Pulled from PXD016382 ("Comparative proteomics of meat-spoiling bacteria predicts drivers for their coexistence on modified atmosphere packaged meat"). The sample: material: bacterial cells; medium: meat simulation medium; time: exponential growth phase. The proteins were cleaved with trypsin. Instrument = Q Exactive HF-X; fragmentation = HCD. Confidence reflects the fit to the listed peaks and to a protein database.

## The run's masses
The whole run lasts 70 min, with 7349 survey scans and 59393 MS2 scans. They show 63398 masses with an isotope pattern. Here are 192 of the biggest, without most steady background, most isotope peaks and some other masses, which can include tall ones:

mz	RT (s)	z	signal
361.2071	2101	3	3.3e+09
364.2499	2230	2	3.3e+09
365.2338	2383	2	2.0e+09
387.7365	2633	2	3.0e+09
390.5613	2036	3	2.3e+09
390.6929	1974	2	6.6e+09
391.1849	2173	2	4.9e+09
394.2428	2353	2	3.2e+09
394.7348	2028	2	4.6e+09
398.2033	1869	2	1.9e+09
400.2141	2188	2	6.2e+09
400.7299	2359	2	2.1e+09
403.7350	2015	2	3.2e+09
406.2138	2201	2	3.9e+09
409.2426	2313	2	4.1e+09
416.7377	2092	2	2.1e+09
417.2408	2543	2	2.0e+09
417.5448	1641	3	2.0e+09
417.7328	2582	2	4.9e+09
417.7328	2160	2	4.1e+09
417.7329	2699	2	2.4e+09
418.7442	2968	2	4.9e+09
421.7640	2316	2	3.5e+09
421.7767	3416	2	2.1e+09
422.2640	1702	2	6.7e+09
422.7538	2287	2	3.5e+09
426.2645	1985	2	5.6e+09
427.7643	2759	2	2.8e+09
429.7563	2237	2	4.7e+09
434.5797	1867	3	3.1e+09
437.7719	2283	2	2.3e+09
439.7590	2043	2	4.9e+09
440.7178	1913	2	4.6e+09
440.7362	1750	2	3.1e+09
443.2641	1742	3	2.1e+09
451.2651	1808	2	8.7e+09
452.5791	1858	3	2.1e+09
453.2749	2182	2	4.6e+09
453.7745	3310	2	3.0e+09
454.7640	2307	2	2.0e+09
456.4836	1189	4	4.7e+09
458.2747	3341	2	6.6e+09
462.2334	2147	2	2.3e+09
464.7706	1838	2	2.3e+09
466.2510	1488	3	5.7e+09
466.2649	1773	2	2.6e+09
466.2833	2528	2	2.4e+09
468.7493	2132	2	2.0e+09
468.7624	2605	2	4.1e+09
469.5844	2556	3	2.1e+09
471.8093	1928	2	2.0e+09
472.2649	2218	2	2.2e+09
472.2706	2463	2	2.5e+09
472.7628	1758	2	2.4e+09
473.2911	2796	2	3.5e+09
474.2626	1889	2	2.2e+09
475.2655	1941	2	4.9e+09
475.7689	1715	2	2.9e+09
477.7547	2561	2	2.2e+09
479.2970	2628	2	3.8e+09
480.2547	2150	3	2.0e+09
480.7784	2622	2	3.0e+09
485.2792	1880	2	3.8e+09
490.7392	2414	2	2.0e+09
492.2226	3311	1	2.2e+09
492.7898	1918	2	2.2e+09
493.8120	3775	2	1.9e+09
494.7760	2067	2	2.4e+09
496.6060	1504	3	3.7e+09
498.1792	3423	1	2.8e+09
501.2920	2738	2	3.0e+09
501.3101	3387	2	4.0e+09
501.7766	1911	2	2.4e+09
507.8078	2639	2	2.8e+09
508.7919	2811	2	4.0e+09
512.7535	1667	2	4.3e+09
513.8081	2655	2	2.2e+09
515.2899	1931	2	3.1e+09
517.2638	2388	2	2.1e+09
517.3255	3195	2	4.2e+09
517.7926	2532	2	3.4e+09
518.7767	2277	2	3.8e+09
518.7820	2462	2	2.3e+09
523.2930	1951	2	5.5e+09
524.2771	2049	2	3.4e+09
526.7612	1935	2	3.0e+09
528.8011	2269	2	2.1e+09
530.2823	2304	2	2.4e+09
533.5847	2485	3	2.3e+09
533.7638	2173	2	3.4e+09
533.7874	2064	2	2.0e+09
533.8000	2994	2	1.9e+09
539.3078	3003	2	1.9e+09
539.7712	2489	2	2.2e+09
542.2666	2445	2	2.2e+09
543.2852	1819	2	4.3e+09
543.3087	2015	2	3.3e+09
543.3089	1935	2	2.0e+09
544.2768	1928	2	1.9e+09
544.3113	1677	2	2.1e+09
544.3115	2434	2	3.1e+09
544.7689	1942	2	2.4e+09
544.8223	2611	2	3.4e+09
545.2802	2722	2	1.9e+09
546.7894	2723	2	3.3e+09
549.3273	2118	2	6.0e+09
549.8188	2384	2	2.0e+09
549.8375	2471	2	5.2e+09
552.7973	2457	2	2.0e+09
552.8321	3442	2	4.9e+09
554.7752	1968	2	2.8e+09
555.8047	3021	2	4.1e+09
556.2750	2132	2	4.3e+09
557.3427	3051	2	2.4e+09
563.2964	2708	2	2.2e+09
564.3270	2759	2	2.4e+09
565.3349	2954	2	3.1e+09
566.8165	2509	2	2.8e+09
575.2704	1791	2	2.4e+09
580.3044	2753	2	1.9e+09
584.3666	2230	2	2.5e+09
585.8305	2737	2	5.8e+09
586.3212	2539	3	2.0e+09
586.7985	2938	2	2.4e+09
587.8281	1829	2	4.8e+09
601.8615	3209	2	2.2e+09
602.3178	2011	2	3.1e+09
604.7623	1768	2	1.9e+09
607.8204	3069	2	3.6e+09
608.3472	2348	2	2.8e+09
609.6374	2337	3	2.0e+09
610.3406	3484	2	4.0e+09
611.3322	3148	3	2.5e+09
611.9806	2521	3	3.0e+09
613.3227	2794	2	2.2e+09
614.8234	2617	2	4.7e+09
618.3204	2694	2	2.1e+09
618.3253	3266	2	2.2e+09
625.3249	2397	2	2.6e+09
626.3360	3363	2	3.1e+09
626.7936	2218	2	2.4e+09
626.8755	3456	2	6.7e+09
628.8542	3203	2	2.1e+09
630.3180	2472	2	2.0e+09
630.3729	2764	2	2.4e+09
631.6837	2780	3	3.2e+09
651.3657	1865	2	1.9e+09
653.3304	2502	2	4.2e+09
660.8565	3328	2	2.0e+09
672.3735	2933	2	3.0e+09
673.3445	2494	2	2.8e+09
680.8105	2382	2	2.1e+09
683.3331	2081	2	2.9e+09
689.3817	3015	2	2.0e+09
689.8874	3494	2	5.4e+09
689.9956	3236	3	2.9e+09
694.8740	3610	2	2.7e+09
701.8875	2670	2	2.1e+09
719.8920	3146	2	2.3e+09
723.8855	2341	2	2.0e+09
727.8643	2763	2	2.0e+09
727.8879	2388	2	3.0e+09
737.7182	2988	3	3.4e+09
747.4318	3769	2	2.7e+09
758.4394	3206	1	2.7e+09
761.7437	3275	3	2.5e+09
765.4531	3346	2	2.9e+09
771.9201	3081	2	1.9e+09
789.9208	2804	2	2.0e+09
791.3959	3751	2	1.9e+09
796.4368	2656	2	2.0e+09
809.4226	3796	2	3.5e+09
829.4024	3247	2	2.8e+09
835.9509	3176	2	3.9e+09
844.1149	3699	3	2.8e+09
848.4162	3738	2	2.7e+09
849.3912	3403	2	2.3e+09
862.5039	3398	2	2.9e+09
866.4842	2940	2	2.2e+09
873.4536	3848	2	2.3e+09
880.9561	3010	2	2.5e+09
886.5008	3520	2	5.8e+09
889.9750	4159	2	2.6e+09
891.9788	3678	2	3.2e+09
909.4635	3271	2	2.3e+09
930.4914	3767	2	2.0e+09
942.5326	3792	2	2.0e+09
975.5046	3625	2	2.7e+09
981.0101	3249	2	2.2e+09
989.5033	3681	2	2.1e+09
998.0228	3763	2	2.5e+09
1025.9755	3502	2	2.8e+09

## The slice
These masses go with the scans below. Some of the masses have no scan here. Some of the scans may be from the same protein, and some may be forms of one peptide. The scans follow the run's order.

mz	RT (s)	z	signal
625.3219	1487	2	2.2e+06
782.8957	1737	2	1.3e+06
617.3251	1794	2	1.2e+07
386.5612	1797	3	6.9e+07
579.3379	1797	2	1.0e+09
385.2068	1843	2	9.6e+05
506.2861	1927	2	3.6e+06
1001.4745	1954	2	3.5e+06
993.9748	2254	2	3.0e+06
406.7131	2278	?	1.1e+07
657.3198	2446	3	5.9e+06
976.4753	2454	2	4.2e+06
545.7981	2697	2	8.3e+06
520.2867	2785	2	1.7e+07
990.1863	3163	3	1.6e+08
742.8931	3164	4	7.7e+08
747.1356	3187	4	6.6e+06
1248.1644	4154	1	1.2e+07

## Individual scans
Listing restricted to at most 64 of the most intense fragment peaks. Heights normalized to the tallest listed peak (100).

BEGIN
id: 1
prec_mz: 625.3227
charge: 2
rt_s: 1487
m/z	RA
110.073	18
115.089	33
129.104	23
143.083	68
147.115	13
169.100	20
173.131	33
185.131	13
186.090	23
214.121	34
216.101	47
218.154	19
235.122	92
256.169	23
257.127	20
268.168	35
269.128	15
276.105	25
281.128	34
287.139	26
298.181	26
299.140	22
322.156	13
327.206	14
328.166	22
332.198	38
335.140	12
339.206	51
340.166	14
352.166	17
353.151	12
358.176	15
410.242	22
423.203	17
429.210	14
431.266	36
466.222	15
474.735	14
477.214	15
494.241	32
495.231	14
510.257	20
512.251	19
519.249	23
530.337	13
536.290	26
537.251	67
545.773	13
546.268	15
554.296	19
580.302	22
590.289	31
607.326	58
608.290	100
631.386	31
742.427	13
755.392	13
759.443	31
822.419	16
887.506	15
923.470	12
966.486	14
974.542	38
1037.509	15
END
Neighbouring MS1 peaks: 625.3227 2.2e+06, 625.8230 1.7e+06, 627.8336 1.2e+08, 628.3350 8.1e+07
Sequences that fit:
1. GAM[+15.9949]SQQTVVNAK: very strong
Marked peaks: 129.10 y1-18, 147.12 y1, 218.15 y2, 276.11 b3, 299.14 b4-64, 332.20 y3, 431.27 y4, 530.34 y5, 631.39 y6, 742.43 y7-17, 759.44 y7, 887.51 y8, 974.54 y9

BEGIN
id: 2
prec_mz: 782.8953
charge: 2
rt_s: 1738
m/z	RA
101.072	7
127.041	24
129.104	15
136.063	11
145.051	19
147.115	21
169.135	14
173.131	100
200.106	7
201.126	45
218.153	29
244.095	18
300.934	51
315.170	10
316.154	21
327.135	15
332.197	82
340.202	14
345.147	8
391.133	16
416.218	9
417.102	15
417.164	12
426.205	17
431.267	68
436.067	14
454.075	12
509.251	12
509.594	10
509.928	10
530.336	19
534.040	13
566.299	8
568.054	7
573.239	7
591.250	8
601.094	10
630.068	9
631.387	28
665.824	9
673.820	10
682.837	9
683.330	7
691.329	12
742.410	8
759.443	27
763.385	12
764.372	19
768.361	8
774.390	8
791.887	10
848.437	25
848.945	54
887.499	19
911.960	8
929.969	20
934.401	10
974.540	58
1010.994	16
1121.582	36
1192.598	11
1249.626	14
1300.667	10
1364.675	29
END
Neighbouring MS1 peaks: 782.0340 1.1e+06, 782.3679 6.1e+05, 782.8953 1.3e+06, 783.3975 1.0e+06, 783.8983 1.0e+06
Relative to scan 1, this peptide measures about 315.15 Da heavier. Recurring here: scan 1's y2, y3, y4, y5, y6, y7, y8 and y9. Moved by the same mass: scan 1's b3 to 591.25 (b6 here).
Sequences that fit:
1. TVDGAM[+15.9949]SQQTVVNAK: very strong
Marked peaks: 101.07 Imm-Q, 129.10 y1-18, 147.12 y1, 173.13 a2, 201.13 b2, 218.15 y2, 244.10 DGA internal, 315.17 y3-17, 316.15 b3, 332.20 y3, 391.13 DGAM[+15.9949] internal, 426.21 b5-18, 431.27 y4, 530.34 y5, 573.24 b6-18, 591.25 b6, 631.39 y6, 673.82 y13-18(2+), 682.84 y13(2+), 742.41 y7-17, 759.44 y7, 774.39 p-17(2+), 887.50 y8, 934.40 b9, 974.54 y9, 1121.58 y10, 1192.60 y11, 1249.63 y12, 1300.67 y13-64, 1364.68 y13

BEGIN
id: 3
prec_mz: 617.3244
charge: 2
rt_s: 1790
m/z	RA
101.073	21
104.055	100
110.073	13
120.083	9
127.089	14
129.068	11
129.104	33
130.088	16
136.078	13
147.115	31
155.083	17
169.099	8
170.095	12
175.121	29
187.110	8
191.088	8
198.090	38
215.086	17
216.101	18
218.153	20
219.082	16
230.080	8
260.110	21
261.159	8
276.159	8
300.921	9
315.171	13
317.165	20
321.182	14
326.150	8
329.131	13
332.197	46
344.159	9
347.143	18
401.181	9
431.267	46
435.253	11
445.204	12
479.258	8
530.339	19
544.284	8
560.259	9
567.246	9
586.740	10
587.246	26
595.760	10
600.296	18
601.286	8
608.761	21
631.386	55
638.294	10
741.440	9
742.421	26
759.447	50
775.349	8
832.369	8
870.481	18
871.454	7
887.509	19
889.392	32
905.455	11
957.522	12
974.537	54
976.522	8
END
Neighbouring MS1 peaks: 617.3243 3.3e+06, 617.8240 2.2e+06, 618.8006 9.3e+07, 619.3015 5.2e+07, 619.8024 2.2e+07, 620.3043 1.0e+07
Against scan 1, the neutral mass is about 16.00 Da lighter. Recurring here: that scan's y2, y3, y4, y5, y6, y7, y8 and y9. Shifted by that mass: scan 1's b3 to 260.11.
Sequences that fit:
1. GAMSQQTVVNAK: very strong
Marked peaks: 101.07 a2, 104.06 Imm-M, 129.07 b2, 129.10 y1-18, 130.09 y1-17, 147.12 y1, 191.09 MS-28 internal, 198.09 SQ-18 internal, 216.10 SQ internal, 218.15 y2, 219.08 MS internal, 260.11 b3, 315.17 y3-17, 326.15 SQQ-18 internal, 329.13 b4-18, 332.20 y3, 344.16 SQQ internal, 347.14 b4, 431.27 y4, 435.25 y8-18(2+), 479.26 y9-17(2+), 530.34 y5, 631.39 y6, 741.44 y7-18, 742.42 y7-17, 759.45 y7, 870.48 y8-17, 887.51 y8, 957.52 y9-17, 974.54 y9

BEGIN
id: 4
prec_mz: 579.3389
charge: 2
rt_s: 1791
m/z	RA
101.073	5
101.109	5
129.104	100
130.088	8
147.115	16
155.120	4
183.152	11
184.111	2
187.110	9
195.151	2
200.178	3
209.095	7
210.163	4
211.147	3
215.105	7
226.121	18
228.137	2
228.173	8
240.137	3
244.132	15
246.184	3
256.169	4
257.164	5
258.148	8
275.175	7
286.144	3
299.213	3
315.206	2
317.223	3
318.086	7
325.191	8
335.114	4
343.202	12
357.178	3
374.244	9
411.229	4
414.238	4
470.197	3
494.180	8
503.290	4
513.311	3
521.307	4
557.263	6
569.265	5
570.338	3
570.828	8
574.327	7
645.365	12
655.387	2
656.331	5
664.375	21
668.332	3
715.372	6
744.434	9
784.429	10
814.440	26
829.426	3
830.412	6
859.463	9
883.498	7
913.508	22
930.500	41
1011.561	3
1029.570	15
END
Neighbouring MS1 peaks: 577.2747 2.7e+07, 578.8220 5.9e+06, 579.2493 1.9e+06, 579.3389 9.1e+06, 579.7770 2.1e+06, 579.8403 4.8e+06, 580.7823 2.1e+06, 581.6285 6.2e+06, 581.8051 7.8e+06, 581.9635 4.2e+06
Sequences that fit:
1. KVADVAAEVQK: very strong
Marked peaks: 101.07 Imm-Q, 101.11 a1, 129.10 y1-18, 130.09 y1-17, 147.12 y1, 200.18 a2, 210.16 b2-18, 211.15 b2-17, 228.17 b2, 257.16 y2-18, 258.15 y2-17, 275.18 y2, 286.14 VAD internal, 299.21 b3, 374.24 y3, 414.24 b4, 503.29 y4, 513.31 b5, 570.83 p-17(2+), 574.33 y5, 645.37 y6, 655.39 b7, 744.43 y7, 784.43 b8, 859.46 y8, 883.50 b9, 930.50 y9, 1011.56 b10, 1029.57 y10

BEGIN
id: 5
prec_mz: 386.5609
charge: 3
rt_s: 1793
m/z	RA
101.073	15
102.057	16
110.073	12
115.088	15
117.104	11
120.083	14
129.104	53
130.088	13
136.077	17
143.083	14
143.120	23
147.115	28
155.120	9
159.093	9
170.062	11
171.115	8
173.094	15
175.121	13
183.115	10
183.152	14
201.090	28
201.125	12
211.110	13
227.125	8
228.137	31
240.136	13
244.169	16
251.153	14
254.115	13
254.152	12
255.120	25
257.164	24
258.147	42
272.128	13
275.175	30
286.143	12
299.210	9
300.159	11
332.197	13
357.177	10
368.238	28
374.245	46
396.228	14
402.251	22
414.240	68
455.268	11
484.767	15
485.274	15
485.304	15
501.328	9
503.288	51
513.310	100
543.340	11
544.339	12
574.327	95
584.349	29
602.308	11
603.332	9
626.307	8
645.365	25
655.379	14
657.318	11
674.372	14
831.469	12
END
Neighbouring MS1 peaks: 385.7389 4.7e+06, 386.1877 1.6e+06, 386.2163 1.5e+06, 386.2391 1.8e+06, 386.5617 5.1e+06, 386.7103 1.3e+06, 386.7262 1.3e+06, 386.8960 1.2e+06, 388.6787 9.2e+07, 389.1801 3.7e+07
The same neutral mass as scan 4, at another charge and at about the same time. Recurring here: that scan's b4, b5, y1, y2, y3, y4, y5 and y6.
Sequences that fit:
1. KVADVAAEVQK: very strong
Marked peaks: 101.07 Imm-Q, 102.06 Imm-E, 115.09 AA-28 internal, 129.10 y1-18, 130.09 y1-17, 143.08 AA internal, 143.12 VA-28 internal, 147.12 y1, 171.12 VA internal, 173.09 AE-28 internal, 201.09 AE internal, 228.14 VQ internal, 254.12 AAE-18 internal, 257.16 y2-18, 258.15 y2-17, 272.13 AAE internal, 275.18 y2, 286.14 VAD internal, 299.21 b3, 300.16 AEV internal, 374.25 y3, 396.23 b4-18, 414.24 b4, 485.27 y4-18, 503.29 y4, 513.31 b5, 574.33 y5, 584.35 b6, 645.37 y6

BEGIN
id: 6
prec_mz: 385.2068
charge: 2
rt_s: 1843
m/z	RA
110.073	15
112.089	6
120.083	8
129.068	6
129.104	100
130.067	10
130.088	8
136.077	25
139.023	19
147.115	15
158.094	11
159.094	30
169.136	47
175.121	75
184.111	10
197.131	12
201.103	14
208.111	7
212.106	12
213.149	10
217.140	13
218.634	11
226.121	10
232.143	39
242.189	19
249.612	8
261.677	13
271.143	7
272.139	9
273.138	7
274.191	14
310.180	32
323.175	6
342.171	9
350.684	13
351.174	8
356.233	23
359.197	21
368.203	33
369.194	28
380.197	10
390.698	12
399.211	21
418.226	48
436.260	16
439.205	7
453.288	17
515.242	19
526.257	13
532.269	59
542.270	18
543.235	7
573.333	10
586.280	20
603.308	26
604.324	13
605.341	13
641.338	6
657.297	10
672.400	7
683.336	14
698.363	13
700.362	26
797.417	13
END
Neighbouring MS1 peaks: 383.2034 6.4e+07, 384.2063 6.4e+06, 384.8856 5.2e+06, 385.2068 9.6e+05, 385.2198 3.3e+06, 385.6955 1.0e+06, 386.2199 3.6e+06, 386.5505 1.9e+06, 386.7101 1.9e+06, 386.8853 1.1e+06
Sequences that fit:
1. AGVTMYK: strong
Marked peaks: 129.07 b2, 129.10 y1-18, 130.09 y1-17, 136.08 Imm-Y, 147.12 y1, 310.18 y2, 542.27 y4, 641.34 y5, 698.36 y6

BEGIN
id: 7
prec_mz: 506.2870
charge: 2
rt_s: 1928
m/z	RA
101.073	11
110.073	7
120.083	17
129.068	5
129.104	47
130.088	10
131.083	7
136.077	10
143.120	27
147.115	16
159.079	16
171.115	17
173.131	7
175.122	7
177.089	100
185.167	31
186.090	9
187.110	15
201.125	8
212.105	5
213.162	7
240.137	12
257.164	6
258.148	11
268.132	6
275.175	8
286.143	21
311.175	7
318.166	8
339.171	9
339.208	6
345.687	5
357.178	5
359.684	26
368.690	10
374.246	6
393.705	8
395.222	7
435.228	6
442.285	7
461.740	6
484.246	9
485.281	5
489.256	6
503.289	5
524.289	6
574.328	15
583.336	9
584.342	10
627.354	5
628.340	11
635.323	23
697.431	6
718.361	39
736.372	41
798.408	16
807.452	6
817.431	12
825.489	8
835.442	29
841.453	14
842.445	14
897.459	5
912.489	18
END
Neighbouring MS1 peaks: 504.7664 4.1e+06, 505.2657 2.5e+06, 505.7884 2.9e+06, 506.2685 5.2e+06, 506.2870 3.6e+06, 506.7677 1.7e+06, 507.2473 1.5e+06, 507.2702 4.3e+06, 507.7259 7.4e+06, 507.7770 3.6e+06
Compared with scan 5, the neutral mass is about 146.10 Da lighter. Shared peaks include scan 5's y1, y2, y3, y4 and y5. Shifted by that mass: scan 5's b4 to 268.13 (b3 here).
Sequences that fit:
1. VAD[-18.0106]VAAEVQK: weak
Marked peaks: 101.07 Imm-Q, 129.10 y1-18, 130.09 y1-17, 143.12 a2, 147.12 y1, 171.12 b2, 240.14 a3, 257.16 y2-18, 258.15 y2-17, 268.13 b3, 275.18 y2, 339.17 AD[-18.0106]VA internal, 374.25 y3, 485.28 y4-18, 503.29 y4, 574.33 y5, 627.35 y6-18, 628.34 y6-17, 841.45 y8, 912.49 y9

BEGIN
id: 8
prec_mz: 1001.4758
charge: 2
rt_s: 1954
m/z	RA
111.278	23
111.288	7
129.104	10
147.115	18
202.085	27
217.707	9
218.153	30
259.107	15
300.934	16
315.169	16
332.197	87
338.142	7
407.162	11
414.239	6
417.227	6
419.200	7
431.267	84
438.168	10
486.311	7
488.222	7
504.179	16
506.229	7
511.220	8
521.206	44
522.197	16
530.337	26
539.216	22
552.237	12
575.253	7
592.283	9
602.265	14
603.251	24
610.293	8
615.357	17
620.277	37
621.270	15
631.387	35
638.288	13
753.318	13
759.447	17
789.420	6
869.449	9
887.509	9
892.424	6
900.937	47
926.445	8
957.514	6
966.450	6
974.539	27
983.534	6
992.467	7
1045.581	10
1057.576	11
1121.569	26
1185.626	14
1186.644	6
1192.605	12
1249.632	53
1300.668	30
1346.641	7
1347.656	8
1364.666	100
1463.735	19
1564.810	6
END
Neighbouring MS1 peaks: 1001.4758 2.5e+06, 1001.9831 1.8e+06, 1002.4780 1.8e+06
Relative to scan 3, this peptide measures about 768.30 Da heavier. Shared peaks include that scan's y2, y3, y4, y5, y6, y7, y8 and y9.
Sequences that fit:
1. NSGYTVDGAM[+31.9898]SQQTVVNAK: strong
Marked peaks: 129.10 y1-18, 147.12 y1, 202.09 b2, 218.15 y2, 259.11 b3, 315.17 y3-17, 332.20 y3, 414.24 y4-17, 431.27 y4, 530.34 y5, 631.39 y6, 759.45 y7, 887.51 y8, 892.42 y17-17(2+), 900.94 y17(2+), 957.51 y9-17, 974.54 y9, 992.47 p-18(2+)

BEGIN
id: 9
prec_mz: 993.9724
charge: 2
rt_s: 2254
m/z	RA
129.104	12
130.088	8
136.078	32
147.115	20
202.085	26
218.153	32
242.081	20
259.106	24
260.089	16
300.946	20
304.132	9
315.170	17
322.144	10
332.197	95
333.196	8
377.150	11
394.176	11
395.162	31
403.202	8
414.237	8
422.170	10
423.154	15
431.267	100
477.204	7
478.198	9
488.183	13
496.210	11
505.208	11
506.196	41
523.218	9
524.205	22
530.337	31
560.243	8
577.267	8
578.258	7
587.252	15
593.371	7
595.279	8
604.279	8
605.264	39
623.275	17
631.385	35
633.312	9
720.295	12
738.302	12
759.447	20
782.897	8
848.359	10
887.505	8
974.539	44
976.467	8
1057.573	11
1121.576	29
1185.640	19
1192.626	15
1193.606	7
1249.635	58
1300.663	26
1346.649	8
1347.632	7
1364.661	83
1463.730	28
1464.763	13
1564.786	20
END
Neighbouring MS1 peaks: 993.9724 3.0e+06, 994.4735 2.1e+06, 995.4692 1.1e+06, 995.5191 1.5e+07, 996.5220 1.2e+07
Against scan 2, this peptide measures about 422.15 Da heavier. Shared peaks include that scan's y5, y6, y7, y8, y9, y10, y12 and y13. Shifted by that mass: scan 2's b2 to 623.28 (b6 here), b3 to 738.30 (b7 here).
Sequences that fit:
1. N[+0.9840]SGYTVDGAM[+15.9949]SQQTVVNAK: strong
Marked peaks: 129.10 y1-18, 130.09 y1-17, 136.08 Imm-Y, 147.12 y1, 218.15 y2, 242.08 b3-18, 260.09 b3, 304.13 GYT-18 internal, 315.17 y3-17, 322.14 GYT internal, 332.20 y3, 395.16 a4, 414.24 y4-17, 423.15 b4, 431.27 y4, 496.21 a5, 506.20 b5-18, 524.21 b5, 530.34 y5, 595.28 a6, 605.26 b6-18, 623.28 b6, 631.39 y6, 720.30 b7-18, 738.30 b7, 759.45 y7, 782.90 y15(2+), 848.36 b9-18, 887.51 y8, 974.54 y9, 1057.57 y10-64, 1121.58 y10, 1185.64 y12-64, 1249.64 y12, 1300.66 y13-64, 1346.65 y13-18, 1347.63 y13-17, 1364.66 y13, 1463.73 y14, 1564.79 y15

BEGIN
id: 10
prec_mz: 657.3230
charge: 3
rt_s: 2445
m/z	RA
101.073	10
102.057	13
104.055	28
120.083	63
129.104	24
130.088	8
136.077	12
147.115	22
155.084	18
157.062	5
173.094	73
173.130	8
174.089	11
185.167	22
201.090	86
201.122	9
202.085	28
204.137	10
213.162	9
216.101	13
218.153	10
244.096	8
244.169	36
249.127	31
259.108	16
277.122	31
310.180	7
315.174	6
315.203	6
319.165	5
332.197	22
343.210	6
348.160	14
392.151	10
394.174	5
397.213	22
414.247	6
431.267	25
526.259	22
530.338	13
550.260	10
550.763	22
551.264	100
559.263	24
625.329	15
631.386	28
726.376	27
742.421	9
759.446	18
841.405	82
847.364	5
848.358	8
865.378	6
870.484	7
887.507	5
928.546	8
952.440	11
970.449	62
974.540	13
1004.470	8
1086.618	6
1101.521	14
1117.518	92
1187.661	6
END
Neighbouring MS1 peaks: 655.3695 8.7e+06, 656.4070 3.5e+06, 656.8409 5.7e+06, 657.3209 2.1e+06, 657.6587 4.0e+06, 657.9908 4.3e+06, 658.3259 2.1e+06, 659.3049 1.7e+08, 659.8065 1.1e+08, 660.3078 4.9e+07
Compared with scan 8, this peptide measures about 31.99 Da lighter. Shared peaks include scan 8's y2, y3, y4, y5, y6, y7, y8 and y9.
Sequences that fit:
1. NSGYTVDGAMSQQTVVNAK: very strong
Marked peaks: 101.07 Imm-Q, 104.06 Imm-M, 129.10 y1-18, 130.09 y1-17, 136.08 Imm-Y, 147.12 y1, 174.09 a2, 202.09 b2, 218.15 y2, 244.10 DGA internal, 259.11 b3, 315.17 y3-17, 332.20 y3, 431.27 y4, 530.34 y5, 631.39 y6, 742.42 y7-17, 759.45 y7, 847.36 b9-18, 848.36 b9-17, 865.38 b9, 870.48 y8-17, 887.51 y8, 974.54 y9

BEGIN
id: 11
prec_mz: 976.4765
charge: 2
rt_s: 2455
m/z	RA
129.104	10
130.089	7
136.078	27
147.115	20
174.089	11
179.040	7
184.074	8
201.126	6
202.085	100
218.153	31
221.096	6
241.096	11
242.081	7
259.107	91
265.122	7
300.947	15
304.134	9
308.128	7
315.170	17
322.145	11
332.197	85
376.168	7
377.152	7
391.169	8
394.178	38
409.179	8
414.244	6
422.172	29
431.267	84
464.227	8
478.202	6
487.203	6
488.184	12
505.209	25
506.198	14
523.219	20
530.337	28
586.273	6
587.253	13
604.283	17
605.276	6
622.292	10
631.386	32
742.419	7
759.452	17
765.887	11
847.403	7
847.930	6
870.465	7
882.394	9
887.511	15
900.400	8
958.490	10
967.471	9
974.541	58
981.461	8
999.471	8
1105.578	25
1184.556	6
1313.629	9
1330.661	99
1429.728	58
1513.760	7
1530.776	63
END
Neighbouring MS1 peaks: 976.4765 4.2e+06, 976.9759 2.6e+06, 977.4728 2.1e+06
Relative to scan 10, the neutral mass is about 18.01 Da lighter. The peaks in common include that scan's y2, y3, y4, y5, y6, y7, y8 and y9.
Sequences that fit:
1. NSGYTVD[-18.0106]GAMSQQTVVNAK: strong
Marked peaks: 129.10 y1-18, 130.09 y1-17, 136.08 Imm-Y, 147.12 y1, 174.09 a2, 184.07 b2-18, 201.13 y2-17, 202.09 b2, 218.15 y2, 221.10 GY internal, 241.10 b3-18, 242.08 b3-17, 259.11 b3, 265.12 YT internal, 304.13 GYT-18 internal, 308.13 SGY internal, 315.17 y3-17, 322.15 GYT internal, 332.20 y3, 394.18 a4, 409.18 SGYT internal, 414.24 y4-17, 422.17 b4, 431.27 y4, 505.21 b5-18, 506.20 b5-17, 523.22 b5, 530.34 y5, 604.28 b6-18, 622.29 b6, 631.39 y6, 742.42 y7-17, 759.45 y7, 765.89 y15(2+), 887.51 y8, 967.47 p-18(2+), 974.54 y9, 1105.58 y10, 1313.63 y13-17, 1330.66 y13, 1429.73 y14, 1513.76 y15-17, 1530.78 y15

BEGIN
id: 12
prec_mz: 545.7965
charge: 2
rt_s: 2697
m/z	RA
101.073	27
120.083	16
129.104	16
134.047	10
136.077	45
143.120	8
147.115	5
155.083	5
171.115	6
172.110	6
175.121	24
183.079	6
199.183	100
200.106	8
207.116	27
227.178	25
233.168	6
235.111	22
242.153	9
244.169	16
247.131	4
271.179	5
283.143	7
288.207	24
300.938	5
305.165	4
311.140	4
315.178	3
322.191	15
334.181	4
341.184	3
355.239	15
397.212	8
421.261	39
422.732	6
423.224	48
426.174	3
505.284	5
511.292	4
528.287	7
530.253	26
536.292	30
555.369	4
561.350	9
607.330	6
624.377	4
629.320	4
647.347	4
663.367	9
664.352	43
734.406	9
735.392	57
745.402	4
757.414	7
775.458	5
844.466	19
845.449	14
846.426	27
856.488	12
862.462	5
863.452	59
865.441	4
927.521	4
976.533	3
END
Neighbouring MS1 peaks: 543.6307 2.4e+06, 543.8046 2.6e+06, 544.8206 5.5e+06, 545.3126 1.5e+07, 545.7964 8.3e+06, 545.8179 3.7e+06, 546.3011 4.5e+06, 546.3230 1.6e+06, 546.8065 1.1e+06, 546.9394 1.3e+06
Sequences that fit:
1. YAVKVPEGLD: very strong
Marked peaks: 134.05 y1, 136.08 Imm-Y, 207.12 a2, 235.11 b2, 247.13 y2, 334.18 b3, 397.21 PEGL internal, 422.73 b8(2+), 530.25 y5, 561.35 b5, 629.32 y6, 757.41 y7, 844.47 b8, 856.49 y8, 927.52 y9

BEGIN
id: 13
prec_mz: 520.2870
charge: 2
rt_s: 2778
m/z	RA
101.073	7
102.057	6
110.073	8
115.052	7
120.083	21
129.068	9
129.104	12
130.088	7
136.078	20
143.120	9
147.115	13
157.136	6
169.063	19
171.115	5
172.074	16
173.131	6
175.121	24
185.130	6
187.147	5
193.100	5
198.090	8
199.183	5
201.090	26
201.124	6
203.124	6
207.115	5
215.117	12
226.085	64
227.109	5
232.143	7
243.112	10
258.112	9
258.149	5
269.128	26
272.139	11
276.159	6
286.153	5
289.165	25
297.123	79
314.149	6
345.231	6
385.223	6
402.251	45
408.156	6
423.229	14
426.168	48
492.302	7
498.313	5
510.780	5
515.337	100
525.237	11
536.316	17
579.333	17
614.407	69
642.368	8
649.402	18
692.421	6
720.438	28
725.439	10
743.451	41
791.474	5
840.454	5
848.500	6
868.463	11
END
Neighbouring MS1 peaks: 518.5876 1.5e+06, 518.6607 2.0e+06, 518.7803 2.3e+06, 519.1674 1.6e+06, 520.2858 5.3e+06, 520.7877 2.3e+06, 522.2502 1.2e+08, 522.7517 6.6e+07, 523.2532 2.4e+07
Sequences that fit:
1. AN[-17.0265]GAEVLINR: moderate
Marked peaks: 101.07 GA-28 internal, 102.06 Imm-E, 129.07 GA internal, 169.06 b2, 175.12 y1, 198.09 a3, 201.09 AE internal, 226.09 b3, 258.11 GAE internal, 269.13 a4, 272.14 y2-17, 289.17 y2, 297.12 b4, 385.22 y3-17, 402.25 y3, 408.16 b5-18, 426.17 b5, 498.31 y4-17, 515.34 y4, 525.24 b6, 614.41 y5, 725.44 y6-18, 743.45 y6

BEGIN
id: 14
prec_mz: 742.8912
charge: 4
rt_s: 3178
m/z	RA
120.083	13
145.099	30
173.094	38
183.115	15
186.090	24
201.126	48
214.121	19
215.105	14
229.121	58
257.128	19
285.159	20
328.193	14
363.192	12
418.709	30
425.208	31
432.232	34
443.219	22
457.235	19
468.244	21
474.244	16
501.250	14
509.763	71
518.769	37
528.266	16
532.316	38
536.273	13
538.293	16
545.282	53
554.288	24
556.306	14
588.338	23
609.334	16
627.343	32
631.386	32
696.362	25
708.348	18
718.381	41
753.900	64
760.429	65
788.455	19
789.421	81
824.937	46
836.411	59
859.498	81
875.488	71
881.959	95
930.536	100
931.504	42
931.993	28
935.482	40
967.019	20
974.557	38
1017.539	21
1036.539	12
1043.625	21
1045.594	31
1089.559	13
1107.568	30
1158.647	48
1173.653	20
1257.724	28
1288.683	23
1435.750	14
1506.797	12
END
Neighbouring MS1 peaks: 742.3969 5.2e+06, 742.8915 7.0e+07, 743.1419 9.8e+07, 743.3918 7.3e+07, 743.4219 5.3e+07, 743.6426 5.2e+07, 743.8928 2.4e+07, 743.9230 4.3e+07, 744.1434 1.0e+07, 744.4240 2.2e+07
Sequences that fit:
1. ATGGVHNAQVTAVNAAAFDQAVSSLRPMGK: very strong
Marked peaks: 120.08 Imm-F, 145.10 a2, 173.09 b2, 183.12 VT-18 internal, 186.09 NA internal, 201.13 VT internal, 214.12 VN internal, 257.13 NAA internal, 285.16 AVN internal, 418.71 b9(2+), 432.23 y4, 468.24 b10(2+), 509.76 b11-18(2+), 518.77 b11(2+), 545.28 b12-18(2+), 554.29 b12(2+), 588.34 y5, 696.36 b15(2+), 708.35 b8, 718.38 y13(2+), 753.90 y14(2+), 788.46 y7, 789.42 y15(2+), 824.94 y16(2+), 836.41 b9, 875.49 y8, 881.96 y17(2+), 935.48 b10, 967.02 y19(2+), 974.56 y9, 1017.54 y20(2+), 1036.54 b11, 1045.59 y10, 1089.56 b12-18, 1107.57 b12, 1173.65 y11, 1288.68 y12, 1435.75 y13, 1506.80 y14
Looks chimeric with: EVVDLAVEVGQTVK/2 at m/z 743.42, with 229.12 b2, 328.19 b3, 443.22 b4, 532.32 y5, 556.31 b5, 627.34 b6, 631.39 y6, 760.43 y7, 859.50 y8, 930.54 y9, 1043.63 y10, 1158.65 y11, 1257.72 y12

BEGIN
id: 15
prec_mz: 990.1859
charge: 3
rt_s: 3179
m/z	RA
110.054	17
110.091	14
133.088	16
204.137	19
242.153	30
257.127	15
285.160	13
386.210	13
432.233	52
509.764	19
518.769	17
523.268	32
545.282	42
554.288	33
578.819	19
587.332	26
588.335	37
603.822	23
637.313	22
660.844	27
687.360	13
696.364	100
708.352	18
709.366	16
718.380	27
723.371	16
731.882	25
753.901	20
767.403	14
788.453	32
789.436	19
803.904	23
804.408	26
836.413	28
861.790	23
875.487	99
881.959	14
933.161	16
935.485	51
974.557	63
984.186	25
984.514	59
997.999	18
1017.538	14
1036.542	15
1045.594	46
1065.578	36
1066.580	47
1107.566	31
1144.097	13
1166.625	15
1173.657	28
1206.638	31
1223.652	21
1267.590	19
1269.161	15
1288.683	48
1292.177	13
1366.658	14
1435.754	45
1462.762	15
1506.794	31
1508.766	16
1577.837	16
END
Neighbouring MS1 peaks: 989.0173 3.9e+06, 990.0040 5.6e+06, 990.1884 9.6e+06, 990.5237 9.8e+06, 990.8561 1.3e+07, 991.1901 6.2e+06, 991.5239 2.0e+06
The same neutral mass as scan 14, in a different charge state and at about the same time. Shared peaks include that scan's y11, y12, y13, y13(2+), y14, y14(2+), y17(2+) and y20(2+).
Sequences that fit:
1. ATGGVHNAQVTAVNAAAFDQAVSSLRPMGK: very strong
Marked peaks: 204.14 y2, 257.13 NAA internal, 285.16 AVN internal, 386.21 b5, 432.23 y4, 509.76 b11-18(2+), 518.77 b11(2+), 523.27 b6, 545.28 b12-18(2+), 554.29 b12(2+), 578.82 y11-17(2+), 587.33 y11(2+), 588.34 y5, 603.82 b13(2+), 637.31 b7, 660.84 b14(2+), 687.36 b15-18(2+), 696.36 b15(2+), 708.35 b8, 718.38 y13(2+), 723.37 b16-17(2+), 731.88 b16(2+), 753.90 y14(2+), 767.40 b17(2+), 788.45 y7, 836.41 b9, 875.49 y8, 881.96 y17(2+), 935.49 b10, 974.56 y9, 984.19 p-18(3+), 984.51 p-17(3+), 998.00 b21(2+), 1017.54 y20(2+), 1045.59 y10, 1107.57 b12, 1166.63 y23(2+), 1173.66 y11, 1206.64 b13, 1223.65 y24(2+), 1269.16 b26(2+), 1288.68 y12, 1292.18 y25(2+), 1435.75 y13, 1462.76 b16, 1506.79 y14, 1577.84 y15

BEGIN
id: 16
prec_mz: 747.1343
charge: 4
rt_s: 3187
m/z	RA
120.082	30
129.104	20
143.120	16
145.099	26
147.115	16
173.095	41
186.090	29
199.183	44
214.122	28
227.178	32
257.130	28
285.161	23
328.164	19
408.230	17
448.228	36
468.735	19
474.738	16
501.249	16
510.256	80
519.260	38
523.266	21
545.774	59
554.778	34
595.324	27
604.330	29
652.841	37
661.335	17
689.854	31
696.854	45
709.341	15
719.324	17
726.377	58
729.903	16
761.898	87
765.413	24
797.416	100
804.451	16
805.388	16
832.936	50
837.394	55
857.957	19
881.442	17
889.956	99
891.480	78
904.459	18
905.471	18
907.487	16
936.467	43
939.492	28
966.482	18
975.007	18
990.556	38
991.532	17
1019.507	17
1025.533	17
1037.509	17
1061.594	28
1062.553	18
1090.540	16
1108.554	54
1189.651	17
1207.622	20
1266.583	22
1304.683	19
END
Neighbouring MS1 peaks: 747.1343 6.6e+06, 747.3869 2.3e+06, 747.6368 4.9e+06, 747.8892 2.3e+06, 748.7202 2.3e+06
Sequences that fit:
1. ATGGVHN[+0.9840]AQVTAVNAAAFDQAVSSLRPM[+15.9949]GK: strong
Marked peaks: 120.08 Imm-F, 129.10 y1-18, 145.10 a2, 147.12 y1, 173.10 b2, 186.09 NA internal, 214.12 VN internal, 257.13 NAA internal, 285.16 AVN internal, 328.16 NAAA internal, 448.23 y4, 468.74 b10(2+), 510.26 b11-18(2+), 519.26 b11(2+), 523.27 b6, 545.77 b12-18(2+), 554.78 b12(2+), 595.32 y11(2+), 604.33 y5, 652.84 y12(2+), 661.34 b14(2+), 689.85 y27(4+), 696.85 b15(2+), 709.34 b8, 726.38 y13(2+), 761.90 y14(2+), 765.41 y15-64(2+), 797.42 y15(2+), 804.45 y7, 832.94 y16(2+), 837.39 b9, 857.96 y17-64(2+), 881.44 y17-17(2+), 889.96 y17(2+), 891.48 y8, 907.49 y18-64(2+), 936.47 b10, 939.49 y18(2+), 975.01 y19(2+), 990.56 y9, 1019.51 b11-18, 1025.53 y20(2+), 1037.51 b11, 1061.59 y10, 1090.54 b12-18, 1108.55 b12, 1189.65 y11, 1207.62 b13, 1304.68 y12

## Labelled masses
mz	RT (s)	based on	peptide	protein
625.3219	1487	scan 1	GAM[+15.9949]SQQTVVNAK	adhP
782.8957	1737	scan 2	TVDGAM[+15.9949]SQQTVVNAK	adhP
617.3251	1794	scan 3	GAMSQQTVVNAK	adhP
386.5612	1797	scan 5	KVADVAAEVQK	adhP
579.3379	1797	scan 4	KVADVAAEVQK	adhP
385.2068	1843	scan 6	AGVTMYK	adhP
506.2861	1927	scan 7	VAD[-18.0106]VAAEVQK (uncertain)	adhP, if the peptide is right
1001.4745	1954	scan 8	NSGYTVDGAM[+31.9898]SQQTVVNAK	adhP
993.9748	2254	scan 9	N[+0.9840]SGYTVDGAM[+15.9949]SQQTVVNAK	adhP
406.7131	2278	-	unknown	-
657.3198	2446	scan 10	NSGYTVDGAMSQQTVVNAK	adhP
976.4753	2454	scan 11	NSGYTVD[-18.0106]GAMSQQTVVNAK	adhP
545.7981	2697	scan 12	YAVKVPEGLD	adhP
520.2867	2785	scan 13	AN[-17.0265]GAEVLINR (uncertain)	adhP, if the peptide is right
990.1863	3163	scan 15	ATGGVHNAQVTAVNAAAFDQAVSSLRPMGK	adhP
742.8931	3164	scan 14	ATGGVHNAQVTAVNAAAFDQAVSSLRPMGK	adhP
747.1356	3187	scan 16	ATGGVHN[+0.9840]AQVTAVNAAAFDQAVSSLRPM[+15.9949]GK	adhP
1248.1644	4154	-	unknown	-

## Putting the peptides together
- Scans 1, 2, 3, 4, 5, 6, 8, 9, 10, 11, 12, 14, 15 and 16: 7 peptides of Alcohol dehydrogenase (adhP, A0A9Q3STW0). These scans cover residues 121-149, 159-165 and 228-268 of its 351 residues. Scans 7 and 13 may belong here too.